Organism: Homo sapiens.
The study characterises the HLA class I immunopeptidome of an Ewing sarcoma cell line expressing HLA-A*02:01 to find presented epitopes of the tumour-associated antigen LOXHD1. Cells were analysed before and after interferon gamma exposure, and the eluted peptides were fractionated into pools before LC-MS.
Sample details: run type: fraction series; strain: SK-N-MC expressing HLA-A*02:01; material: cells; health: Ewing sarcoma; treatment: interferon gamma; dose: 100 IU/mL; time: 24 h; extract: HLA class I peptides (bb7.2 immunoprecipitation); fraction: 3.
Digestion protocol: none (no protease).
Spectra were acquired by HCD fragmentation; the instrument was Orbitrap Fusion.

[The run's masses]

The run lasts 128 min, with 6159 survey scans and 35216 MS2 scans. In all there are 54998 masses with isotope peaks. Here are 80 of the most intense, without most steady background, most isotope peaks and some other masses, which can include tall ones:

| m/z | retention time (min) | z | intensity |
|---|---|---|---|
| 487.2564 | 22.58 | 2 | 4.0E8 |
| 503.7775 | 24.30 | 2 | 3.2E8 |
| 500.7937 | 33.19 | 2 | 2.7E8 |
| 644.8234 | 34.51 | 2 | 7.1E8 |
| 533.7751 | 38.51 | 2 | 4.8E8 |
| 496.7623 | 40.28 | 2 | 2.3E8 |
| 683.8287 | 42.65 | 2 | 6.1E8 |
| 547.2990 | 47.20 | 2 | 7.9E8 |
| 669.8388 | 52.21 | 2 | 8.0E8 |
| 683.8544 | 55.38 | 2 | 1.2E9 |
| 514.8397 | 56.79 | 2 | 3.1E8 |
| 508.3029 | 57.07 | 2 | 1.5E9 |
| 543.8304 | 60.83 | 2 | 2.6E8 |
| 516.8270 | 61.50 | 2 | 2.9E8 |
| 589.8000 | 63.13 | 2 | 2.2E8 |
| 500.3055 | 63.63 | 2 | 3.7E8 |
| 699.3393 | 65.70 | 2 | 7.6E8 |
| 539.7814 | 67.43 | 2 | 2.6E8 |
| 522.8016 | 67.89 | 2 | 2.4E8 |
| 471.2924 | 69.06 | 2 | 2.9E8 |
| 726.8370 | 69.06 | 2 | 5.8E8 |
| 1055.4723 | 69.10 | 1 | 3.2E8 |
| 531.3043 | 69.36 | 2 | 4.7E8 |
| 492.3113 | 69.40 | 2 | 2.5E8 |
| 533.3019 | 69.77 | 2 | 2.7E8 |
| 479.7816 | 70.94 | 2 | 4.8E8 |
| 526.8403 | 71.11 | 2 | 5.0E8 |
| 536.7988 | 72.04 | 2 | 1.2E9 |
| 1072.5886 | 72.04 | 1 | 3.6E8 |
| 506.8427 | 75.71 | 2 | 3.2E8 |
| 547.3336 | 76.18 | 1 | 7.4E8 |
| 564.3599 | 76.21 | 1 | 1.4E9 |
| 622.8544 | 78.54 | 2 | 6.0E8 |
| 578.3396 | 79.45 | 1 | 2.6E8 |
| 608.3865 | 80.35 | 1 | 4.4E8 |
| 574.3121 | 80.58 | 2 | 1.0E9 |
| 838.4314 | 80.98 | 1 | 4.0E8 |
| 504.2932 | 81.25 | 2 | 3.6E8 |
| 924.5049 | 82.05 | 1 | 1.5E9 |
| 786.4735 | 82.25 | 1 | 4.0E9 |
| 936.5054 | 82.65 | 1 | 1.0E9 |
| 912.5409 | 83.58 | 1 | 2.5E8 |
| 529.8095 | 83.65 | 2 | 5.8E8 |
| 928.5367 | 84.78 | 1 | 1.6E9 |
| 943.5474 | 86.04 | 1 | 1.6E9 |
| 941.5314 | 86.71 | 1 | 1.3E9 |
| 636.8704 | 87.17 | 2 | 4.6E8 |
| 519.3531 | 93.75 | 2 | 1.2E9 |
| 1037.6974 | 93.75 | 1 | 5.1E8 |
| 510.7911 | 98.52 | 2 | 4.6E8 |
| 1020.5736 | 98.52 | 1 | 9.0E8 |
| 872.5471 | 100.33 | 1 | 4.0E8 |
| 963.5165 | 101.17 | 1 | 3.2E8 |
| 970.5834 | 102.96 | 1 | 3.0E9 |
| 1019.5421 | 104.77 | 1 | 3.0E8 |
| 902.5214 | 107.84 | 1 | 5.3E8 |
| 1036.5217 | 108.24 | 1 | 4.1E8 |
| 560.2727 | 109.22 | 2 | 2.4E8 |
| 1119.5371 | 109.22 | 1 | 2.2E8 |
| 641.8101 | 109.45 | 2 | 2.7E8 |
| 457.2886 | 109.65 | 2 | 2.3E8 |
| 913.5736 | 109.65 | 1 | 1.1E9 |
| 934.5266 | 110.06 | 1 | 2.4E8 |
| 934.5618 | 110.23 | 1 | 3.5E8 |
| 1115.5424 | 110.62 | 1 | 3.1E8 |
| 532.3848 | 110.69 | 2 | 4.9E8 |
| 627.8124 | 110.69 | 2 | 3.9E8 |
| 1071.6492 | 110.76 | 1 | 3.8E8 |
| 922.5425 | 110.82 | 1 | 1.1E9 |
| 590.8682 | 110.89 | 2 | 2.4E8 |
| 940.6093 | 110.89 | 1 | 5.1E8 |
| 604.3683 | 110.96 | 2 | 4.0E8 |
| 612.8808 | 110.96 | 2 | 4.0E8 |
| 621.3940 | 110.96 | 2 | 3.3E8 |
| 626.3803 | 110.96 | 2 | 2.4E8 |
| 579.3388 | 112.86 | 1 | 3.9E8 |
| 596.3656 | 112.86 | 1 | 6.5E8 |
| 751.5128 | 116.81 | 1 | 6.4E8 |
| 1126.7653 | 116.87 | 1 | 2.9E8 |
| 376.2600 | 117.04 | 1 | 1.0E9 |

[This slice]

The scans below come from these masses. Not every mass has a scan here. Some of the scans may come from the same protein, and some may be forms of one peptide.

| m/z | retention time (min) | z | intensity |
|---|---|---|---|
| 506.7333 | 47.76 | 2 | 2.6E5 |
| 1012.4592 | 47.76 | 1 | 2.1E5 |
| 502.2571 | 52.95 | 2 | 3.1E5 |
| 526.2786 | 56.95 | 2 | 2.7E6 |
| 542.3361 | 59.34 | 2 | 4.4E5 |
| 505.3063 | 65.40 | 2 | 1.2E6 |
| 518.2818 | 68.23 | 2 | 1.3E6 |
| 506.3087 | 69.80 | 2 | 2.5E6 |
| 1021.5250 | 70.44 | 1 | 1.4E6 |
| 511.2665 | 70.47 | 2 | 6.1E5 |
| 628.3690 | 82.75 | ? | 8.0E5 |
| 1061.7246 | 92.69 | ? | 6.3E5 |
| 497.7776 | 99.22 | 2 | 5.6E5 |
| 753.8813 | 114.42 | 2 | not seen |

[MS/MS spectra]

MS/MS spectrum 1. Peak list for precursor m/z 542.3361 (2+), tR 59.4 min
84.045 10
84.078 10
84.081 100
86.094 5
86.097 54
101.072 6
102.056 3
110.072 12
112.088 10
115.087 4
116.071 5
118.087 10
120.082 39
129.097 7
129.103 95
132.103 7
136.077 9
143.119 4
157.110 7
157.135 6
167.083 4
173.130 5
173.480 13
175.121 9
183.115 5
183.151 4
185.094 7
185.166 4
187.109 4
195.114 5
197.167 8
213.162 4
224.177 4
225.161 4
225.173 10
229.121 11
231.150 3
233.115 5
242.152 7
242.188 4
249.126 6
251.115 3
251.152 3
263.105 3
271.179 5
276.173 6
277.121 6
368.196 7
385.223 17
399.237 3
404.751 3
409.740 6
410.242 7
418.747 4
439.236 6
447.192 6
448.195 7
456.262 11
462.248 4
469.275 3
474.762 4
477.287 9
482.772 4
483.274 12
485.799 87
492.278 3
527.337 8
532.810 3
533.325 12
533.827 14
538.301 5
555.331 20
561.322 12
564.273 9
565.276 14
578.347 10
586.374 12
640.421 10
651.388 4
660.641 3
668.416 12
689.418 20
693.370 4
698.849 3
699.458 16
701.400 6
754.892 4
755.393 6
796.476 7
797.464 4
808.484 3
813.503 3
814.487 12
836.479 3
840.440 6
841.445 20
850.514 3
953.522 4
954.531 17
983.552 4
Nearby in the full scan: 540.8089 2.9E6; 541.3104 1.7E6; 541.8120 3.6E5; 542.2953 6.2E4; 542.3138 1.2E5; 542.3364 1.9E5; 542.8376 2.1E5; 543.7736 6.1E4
Marked peaks: 84.045 -> imm Q-NH3; 86.097 -> imm L/I; 101.072 -> imm Q; 112.088 -> imm R-NH3; 132.103 -> y1; 271.179 -> y2-NH3; 368.196 -> b3-NH3; 385.223 -> b3; 399.237 -> y3-NH3; 439.236 -> b4-NH3; 456.262 -> b4; 527.337 -> a5; 533.827 -> precursor-NH3^2; 538.301 -> b5-NH3; 555.331 -> b5; 640.421 -> a6; 651.388 -> b6-NH3; 668.416 -> b6; 699.458 -> y6; 796.476 -> b7; 797.464 -> y7-NH3; 814.487 -> y7
Call: RLDAVLQRI (0.99)

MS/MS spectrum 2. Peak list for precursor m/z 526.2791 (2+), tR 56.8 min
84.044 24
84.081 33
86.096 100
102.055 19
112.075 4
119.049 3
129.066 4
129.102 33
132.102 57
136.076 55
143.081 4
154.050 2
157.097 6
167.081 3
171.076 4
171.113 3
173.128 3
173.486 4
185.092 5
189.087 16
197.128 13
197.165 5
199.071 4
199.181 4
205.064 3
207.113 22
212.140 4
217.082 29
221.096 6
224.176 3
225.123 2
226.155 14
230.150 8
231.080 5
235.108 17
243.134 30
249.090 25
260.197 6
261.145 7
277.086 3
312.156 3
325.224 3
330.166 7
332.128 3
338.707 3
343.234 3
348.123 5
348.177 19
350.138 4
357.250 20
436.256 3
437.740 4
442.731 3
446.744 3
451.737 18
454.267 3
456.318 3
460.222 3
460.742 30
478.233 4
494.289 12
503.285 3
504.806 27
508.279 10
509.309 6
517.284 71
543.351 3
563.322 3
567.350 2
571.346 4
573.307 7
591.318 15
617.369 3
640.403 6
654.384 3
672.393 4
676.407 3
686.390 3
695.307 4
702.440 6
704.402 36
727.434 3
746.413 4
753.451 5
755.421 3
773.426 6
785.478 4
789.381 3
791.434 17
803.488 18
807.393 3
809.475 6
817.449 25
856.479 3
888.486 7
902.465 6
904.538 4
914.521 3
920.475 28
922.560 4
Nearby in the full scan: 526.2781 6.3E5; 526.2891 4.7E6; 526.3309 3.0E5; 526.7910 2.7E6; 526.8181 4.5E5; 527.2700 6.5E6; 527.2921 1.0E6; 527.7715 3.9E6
Marked peaks: 84.044 -> imm E-H2O; 84.081 -> imm K-NH3; 86.096 -> imm L/I; 102.055 -> imm E; 132.102 -> y1; 136.076 -> imm Y; 207.113 -> a2; 235.108 -> b2; 260.197 -> y2; 348.123 -> internal AEM[Oxidation]; 357.250 -> y3; 617.369 -> y5; 695.307 -> b6; 746.413 -> y6; 753.451 -> y7-CH4SO; 817.449 -> y7; 888.486 -> y8
Call: YAAEM[Oxidation]IPKL (0.99)
Probable co-eluting peptide: M[Oxidation]TTKLISEL, 2+, precursor 526.29. Ions: 249.090 -> b2; 261.145 -> y2; 348.177 -> y3; 350.138 -> b3; 478.233 -> b4; 591.318 -> b5; 702.440 -> y6; 704.402 -> b6; 791.434 -> b7; 803.488 -> y7; 904.538 -> y8; 920.475 -> b8

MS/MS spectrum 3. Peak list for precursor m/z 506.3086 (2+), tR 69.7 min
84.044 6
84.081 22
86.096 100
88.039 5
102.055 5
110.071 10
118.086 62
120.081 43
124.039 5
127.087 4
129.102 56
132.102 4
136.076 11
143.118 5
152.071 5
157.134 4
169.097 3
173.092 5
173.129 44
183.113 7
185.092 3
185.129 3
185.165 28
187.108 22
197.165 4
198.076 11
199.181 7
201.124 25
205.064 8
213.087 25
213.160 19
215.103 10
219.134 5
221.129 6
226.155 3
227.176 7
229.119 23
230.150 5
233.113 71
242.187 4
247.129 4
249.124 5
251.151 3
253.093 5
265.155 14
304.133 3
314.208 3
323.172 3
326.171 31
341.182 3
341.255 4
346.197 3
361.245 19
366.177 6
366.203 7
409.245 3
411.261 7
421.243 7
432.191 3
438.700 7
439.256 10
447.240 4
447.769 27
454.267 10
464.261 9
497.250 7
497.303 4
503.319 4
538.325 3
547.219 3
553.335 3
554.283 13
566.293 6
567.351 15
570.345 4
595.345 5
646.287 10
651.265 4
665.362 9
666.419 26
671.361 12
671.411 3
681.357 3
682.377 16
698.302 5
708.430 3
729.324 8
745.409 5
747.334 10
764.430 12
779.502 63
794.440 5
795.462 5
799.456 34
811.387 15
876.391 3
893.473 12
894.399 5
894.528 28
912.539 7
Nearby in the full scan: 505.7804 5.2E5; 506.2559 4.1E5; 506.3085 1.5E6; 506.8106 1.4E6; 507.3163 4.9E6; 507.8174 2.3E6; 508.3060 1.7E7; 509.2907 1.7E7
Marked peaks: 84.081 -> imm K-NH3; 86.096 -> imm L/I; 88.039 -> imm D; 118.086 -> y1; 185.092 -> internal PD-CO; 185.165 -> a2; 199.181 -> internal LI-CO; 201.124 -> internal DL-CO; 213.087 -> internal PD; 213.160 -> b2; 215.103 -> y2-H2O; 226.155 -> internal KP; 227.176 -> internal LI; 229.119 -> internal DL; 233.113 -> y2; 242.187 -> internal LK; 326.171 -> internal PDL; 341.182 -> internal KPD; 341.255 -> b3; 346.197 -> y3; 439.256 -> b8-NH3^2; 447.769 -> b8^2; 454.267 -> internal LKPD; 497.303 -> precursor-H2O^2; 553.335 -> b5; 554.283 -> internal PDLID; 666.419 -> b6; 671.361 -> y6; 779.502 -> b7; 799.456 -> y7; 894.528 -> b8; 912.539 -> y8
Call: VLKPDLIDV (0.99)
Probable co-eluting peptide: GM[Oxidation]VQDVTFV, 2+, precursor 506.24. Ions: 205.064 -> b2; 265.155 -> y2; 304.133 -> b3; 366.203 -> y3; 432.191 -> b4; 547.219 -> b5; 646.287 -> b6; 747.334 -> b7; 894.399 -> b8

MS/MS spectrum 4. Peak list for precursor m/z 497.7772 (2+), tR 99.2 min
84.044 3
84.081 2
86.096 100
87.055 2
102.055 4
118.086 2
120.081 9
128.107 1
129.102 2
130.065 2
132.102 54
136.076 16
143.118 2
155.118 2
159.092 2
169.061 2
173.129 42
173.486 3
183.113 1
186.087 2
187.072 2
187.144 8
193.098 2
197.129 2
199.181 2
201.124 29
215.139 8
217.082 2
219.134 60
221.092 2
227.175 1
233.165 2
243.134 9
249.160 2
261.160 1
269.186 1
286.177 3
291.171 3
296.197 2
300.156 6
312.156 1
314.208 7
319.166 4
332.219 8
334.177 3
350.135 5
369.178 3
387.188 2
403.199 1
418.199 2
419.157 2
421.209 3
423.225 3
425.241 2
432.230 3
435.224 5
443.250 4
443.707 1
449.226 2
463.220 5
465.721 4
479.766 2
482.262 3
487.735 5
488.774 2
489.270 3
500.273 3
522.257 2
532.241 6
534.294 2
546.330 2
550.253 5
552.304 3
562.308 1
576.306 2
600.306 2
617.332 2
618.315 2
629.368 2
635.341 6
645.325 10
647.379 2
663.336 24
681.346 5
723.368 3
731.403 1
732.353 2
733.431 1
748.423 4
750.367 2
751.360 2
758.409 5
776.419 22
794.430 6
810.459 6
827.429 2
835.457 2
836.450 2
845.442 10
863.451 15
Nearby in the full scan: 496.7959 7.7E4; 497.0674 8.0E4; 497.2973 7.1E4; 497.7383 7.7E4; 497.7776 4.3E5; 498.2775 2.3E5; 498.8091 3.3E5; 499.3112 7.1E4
Marked peaks: 84.044 -> imm E-H2O; 86.096 -> imm L/I; 102.055 -> imm E; 132.102 -> y1; 136.076 -> imm Y; 169.061 -> internal EG-H2O; 173.129 -> a2; 183.113 -> b2-H2O; 187.072 -> internal EG; 193.098 -> internal GY-CO; 199.181 -> internal LI-CO; 201.124 -> b2; 215.139 -> internal IE-CO; 219.134 -> y2; 221.092 -> internal GY; 227.175 -> internal LI; 243.134 -> internal IE; 296.197 -> b3-H2O; 300.156 -> internal IEG; 314.208 -> b3; 332.219 -> y3; 334.177 -> internal GYI; 350.135 -> internal EGY; 421.209 -> internal GYIS; 425.241 -> b4-H2O; 443.250 -> b4; 463.220 -> internal IEGY; 482.262 -> b5-H2O; 488.774 -> precursor-H2O^2; 500.273 -> b5; 534.294 -> y5-H2O; 552.304 -> y5; 635.341 -> a6; 645.325 -> b6-H2O; 663.336 -> b6; 681.346 -> y6; 748.423 -> a7; 758.409 -> b7-H2O; 776.419 -> b7; 794.430 -> y7; 835.457 -> a8; 845.442 -> b8-H2O; 863.451 -> b8
Call: SLIEGYISI (0.50); alternatively SLIEGYISL (0.50)
Leucine and isoleucine cannot be told apart here.

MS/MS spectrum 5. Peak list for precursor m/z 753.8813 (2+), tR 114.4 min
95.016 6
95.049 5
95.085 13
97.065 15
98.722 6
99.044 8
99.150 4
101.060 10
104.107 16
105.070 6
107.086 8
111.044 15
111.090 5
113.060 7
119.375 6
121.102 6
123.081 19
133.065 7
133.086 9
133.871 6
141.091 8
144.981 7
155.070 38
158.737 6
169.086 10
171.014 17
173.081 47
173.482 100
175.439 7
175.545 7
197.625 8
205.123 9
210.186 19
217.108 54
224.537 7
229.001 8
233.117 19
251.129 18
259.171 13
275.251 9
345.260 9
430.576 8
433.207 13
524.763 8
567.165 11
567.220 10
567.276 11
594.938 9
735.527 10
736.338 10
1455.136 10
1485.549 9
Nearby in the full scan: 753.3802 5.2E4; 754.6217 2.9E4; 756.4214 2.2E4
Marked peaks: none made
Call: none found

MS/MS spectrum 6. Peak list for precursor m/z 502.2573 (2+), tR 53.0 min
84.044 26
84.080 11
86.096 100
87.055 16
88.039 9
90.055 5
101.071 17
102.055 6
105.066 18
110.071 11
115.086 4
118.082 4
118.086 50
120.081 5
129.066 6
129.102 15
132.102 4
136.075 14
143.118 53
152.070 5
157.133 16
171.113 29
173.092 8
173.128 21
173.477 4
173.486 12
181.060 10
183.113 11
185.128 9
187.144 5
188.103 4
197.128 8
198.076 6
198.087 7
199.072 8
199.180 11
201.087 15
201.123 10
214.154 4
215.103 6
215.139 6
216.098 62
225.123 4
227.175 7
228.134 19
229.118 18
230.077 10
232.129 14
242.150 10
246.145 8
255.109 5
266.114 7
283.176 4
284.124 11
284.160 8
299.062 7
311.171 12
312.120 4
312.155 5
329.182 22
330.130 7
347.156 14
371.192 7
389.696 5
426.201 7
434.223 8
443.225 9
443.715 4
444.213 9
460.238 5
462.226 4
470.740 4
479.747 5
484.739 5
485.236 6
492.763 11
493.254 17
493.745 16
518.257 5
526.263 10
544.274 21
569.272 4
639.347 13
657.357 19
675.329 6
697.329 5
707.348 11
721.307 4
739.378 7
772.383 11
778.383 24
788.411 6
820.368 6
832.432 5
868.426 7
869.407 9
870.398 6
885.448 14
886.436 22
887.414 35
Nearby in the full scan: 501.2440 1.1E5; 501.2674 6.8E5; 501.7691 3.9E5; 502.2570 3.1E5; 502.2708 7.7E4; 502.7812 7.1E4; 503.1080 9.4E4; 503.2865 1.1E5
Marked peaks: 86.096 -> imm L/I; 87.055 -> imm N; 88.039 -> imm D; 118.086 -> y1; 157.133 -> a2; 185.128 -> b2; 214.154 -> a3; 215.103 -> y2-NH3; 232.129 -> y2; 242.150 -> b3; 311.171 -> b4-H2O; 329.182 -> b4; 330.130 -> y3-NH3; 347.156 -> y3; 426.201 -> b5-NH3; 443.225 -> b5; 493.254 -> precursor-H2O^2; 493.745 -> precursor-NH3^2; 639.347 -> b7-H2O; 657.357 -> b7; 675.329 -> y6; 772.383 -> b8; 869.407 -> b9-NH3
Call: ALGSNLTDNV (0.75); alternatively ALGSNTLDNV (0.25)
Two adjacent residues could be the other way round.

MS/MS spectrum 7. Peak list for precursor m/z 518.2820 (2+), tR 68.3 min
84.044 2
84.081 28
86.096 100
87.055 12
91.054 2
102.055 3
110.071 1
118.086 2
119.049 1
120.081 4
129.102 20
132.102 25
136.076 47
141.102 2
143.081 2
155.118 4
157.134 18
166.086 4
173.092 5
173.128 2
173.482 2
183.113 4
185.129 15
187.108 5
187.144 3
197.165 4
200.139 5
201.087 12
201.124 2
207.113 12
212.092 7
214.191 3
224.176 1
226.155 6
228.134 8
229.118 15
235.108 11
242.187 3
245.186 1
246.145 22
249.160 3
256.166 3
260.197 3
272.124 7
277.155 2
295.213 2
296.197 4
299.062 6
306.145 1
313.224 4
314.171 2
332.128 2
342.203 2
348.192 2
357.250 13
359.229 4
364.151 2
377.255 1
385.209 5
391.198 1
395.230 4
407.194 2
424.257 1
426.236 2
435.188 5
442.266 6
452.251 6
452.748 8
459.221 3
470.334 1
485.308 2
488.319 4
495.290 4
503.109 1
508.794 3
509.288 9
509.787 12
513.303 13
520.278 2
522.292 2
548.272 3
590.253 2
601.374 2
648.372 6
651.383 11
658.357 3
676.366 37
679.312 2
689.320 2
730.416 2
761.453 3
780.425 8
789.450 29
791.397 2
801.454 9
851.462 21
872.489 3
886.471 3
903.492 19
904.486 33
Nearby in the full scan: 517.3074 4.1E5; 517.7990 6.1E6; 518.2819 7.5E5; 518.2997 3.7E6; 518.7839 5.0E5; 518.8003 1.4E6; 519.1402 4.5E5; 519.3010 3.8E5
Relative to scan 2, this peptide measures about 15.99 Da lighter. Recurring here: that scan's b2, y1, y2 and y3. Moved by the same mass: scan 2's b6 to 679.312, y5 to 601.374, y6 to 730.416, y7 to 801.454, y8 to 872.489.
Marked peaks: 84.044 -> imm E-H2O; 84.081 -> imm K-NH3; 86.096 -> imm L/I; 102.055 -> imm E; 132.102 -> y1; 136.076 -> imm Y; 207.113 -> a2; 235.108 -> b2; 260.197 -> y2; 272.124 -> internal AAE; 306.145 -> b3; 332.128 -> internal AEM; 357.250 -> y3; 407.194 -> a4; 435.188 -> b4; 470.334 -> y4; 601.374 -> y5; 679.312 -> b6; 730.416 -> y6; 801.454 -> y7; 872.489 -> y8
Call: YAAEMIPKL (0.99)
Probable co-eluting peptide: KLAEAYLNL, 2+, precursor 517.80. Ions: 242.187 -> b2; 246.145 -> y2; 313.224 -> b3; 359.229 -> y3; 442.266 -> b4; 513.303 -> b5; 522.292 -> y4; 676.366 -> b6; 789.450 -> b7; 903.492 -> b8

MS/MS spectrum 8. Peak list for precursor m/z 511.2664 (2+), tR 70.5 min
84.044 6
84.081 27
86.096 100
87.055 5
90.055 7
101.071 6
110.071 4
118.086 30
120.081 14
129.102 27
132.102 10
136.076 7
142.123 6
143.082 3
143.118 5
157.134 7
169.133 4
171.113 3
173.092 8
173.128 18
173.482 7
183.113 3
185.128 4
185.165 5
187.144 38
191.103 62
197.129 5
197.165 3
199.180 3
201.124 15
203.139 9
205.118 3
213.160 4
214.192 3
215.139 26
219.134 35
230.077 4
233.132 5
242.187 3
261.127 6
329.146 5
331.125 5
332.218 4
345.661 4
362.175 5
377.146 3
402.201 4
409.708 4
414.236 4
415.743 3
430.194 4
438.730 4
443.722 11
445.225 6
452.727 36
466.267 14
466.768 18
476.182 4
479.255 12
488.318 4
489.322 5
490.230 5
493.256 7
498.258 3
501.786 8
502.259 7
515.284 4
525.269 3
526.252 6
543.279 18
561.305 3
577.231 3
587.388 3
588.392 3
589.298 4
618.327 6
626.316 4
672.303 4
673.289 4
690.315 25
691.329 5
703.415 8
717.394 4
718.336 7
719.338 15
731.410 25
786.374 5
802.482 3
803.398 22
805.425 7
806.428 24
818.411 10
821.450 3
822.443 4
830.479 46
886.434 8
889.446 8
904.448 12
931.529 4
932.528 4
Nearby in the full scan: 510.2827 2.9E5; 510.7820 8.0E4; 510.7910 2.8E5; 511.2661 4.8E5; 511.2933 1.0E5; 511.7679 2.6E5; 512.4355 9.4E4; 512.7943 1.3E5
Marked peaks: 86.096 -> imm L/I; 87.055 -> imm N; 118.086 -> y1; 187.144 -> a2; 197.129 -> b2-H2O; 201.124 -> y2-H2O; 215.139 -> b2; 219.134 -> y2; 329.146 -> internal DNV; 331.125 -> internal TDN; 332.218 -> y3; 362.175 -> internal M[Oxidation]IT; 430.194 -> internal TDNV; 476.182 -> internal DNVM[Oxidation]; 479.255 -> y4; 502.259 -> precursor-H2O^2; 515.284 -> a5; 525.269 -> b5-H2O; 526.252 -> b5-NH3; 543.279 -> b5; 626.316 -> b6-CH4SO; 672.303 -> b6-H2O; 673.289 -> b6-NH3; 690.315 -> b6; 786.374 -> b7-NH3; 803.398 -> b7; 886.434 -> b8-H2O; 904.448 -> b8
Call: LTDNVM[Oxidation]ITV (0.99)

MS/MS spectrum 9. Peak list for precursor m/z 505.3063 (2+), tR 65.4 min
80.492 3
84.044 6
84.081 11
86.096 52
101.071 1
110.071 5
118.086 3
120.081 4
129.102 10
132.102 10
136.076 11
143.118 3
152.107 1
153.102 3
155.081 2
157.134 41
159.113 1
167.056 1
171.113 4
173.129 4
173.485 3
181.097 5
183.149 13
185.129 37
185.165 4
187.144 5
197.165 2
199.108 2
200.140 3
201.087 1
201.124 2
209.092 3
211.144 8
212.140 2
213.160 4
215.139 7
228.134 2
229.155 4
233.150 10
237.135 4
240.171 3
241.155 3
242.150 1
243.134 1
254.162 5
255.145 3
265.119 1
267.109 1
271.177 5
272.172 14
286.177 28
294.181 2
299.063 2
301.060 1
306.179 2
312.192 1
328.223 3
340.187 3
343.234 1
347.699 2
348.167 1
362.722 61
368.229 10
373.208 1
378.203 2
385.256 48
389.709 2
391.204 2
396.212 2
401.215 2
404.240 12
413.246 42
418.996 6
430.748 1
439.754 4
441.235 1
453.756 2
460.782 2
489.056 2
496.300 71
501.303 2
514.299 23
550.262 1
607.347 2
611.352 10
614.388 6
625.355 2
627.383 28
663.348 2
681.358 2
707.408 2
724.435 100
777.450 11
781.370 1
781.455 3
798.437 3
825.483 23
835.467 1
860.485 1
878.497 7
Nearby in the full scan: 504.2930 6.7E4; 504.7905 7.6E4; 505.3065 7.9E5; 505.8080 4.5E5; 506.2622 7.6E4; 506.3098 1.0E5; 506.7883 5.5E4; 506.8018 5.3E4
Marked peaks: 84.044 -> imm E-H2O; 86.096 -> imm L/I; 132.102 -> y1; 157.134 -> a2; 171.113 -> internal TP-CO; 181.097 -> internal TP-H2O; 183.149 -> internal PL-CO; 185.129 -> b2; 187.144 -> internal LT-CO; 199.108 -> internal TP; 211.144 -> internal PL; 215.139 -> internal LT; 243.134 -> internal LE; 254.162 -> internal PR; 271.177 -> y2-NH3; 286.177 -> b3; 294.181 -> internal LTP-H2O; 312.192 -> internal LTP; 340.187 -> internal PLE; 362.722 -> y6^2; 368.229 -> y3-NH3; 385.256 -> y3; 404.240 -> y7-H2O^2; 413.246 -> y7^2; 439.754 -> b8^2; 441.235 -> internal TPLE; 460.782 -> y8-H2O^2; 496.300 -> precursor-H2O^2; 514.299 -> y4; 607.347 -> b6-H2O; 625.355 -> b6; 627.383 -> y5; 707.408 -> y6-NH3; 724.435 -> y6; 825.483 -> y7
Call: ALTPLEPRL (0.99)

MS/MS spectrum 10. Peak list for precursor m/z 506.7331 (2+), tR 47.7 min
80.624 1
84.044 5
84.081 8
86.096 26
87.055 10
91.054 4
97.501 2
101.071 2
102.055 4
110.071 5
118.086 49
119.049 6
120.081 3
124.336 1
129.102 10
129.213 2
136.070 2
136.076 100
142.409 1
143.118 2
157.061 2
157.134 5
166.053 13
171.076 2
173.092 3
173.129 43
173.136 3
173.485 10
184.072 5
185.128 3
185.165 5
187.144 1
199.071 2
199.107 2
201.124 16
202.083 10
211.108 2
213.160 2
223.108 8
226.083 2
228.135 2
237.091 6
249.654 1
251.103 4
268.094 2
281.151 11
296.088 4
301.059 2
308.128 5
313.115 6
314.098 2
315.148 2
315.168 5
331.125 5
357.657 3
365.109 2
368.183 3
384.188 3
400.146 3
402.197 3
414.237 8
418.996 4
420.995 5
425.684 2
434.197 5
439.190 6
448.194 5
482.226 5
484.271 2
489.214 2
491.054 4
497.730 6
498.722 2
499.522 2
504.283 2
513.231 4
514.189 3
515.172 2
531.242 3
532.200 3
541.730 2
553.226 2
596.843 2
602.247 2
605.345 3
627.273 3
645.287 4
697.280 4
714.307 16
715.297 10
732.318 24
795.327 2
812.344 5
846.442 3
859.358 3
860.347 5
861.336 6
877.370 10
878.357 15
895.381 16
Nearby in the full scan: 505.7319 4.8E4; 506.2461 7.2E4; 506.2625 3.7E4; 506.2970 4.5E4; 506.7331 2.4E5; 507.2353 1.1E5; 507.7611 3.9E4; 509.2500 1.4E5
Marked peaks: 84.044 -> imm E-H2O; 86.096 -> imm L/I; 87.055 -> imm N; 102.055 -> imm E; 118.086 -> y1; 136.076 -> imm Y; 173.129 -> a2; 184.072 -> internal NS-H2O; 201.124 -> b2; 202.083 -> internal NS; 223.108 -> internal SY-CO; 228.135 -> internal LN; 251.103 -> internal SY; 281.151 -> y2; 313.115 -> internal NSE-H2O; 315.168 -> b3; 331.125 -> internal NSE; 368.183 -> y3; 384.188 -> b4-H2O; 402.197 -> b4; 482.226 -> y4; 497.730 -> precursor-H2O^2; 513.231 -> b5-H2O; 531.242 -> b5; 627.273 -> b6-H2O; 645.287 -> b6; 714.307 -> b7-H2O; 715.297 -> b7-NH3; 732.318 -> b7; 812.344 -> y7; 877.370 -> b8-H2O; 878.357 -> b8-NH3; 895.381 -> b8
Call: SLNSENSYV (0.99)

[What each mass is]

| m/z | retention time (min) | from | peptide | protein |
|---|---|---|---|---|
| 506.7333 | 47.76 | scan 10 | SLNSENSYV | MARCHF7 |
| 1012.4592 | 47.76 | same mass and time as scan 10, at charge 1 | SLNSENSYV | MARCHF7 |
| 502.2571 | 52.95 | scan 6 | ALGSNLTDNV (uncertain) | MARCHF7, if the peptide is right |
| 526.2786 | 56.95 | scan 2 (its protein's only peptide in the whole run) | YAAEM[Oxidation]IPKL | SRP19 (rests on one peptide) |
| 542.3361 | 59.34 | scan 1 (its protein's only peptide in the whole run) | RLDAVLQRI | PML (rests on one peptide) |
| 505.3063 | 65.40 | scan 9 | ALTPLEPRL | AP3D1 |
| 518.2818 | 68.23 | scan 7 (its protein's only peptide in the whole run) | YAAEMIPKL | SRP19 (rests on one peptide) |
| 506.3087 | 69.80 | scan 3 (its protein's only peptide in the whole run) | VLKPDLIDV | XPO6 (rests on one peptide) |
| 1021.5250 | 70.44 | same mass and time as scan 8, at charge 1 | LTDNVM[Oxidation]ITV | MARCHF7 |
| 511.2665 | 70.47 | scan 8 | LTDNVM[Oxidation]ITV | MARCHF7 |
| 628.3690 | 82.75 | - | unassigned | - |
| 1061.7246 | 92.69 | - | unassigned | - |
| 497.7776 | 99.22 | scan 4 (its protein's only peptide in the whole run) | SLIEGYISI (I or L uncertain) | CASTOR1 (or a close relative) (rests on one peptide) |
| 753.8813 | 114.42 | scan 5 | unassigned | - |

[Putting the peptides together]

- Scans 8 and 10: 2 peptides of E3 ubiquitin-protein ligase MARCHF7 (MARCHF7, Q9H992). These scans cover residues 308-316 and 496-504 of its 704 residues. Scan 6 may belong here too.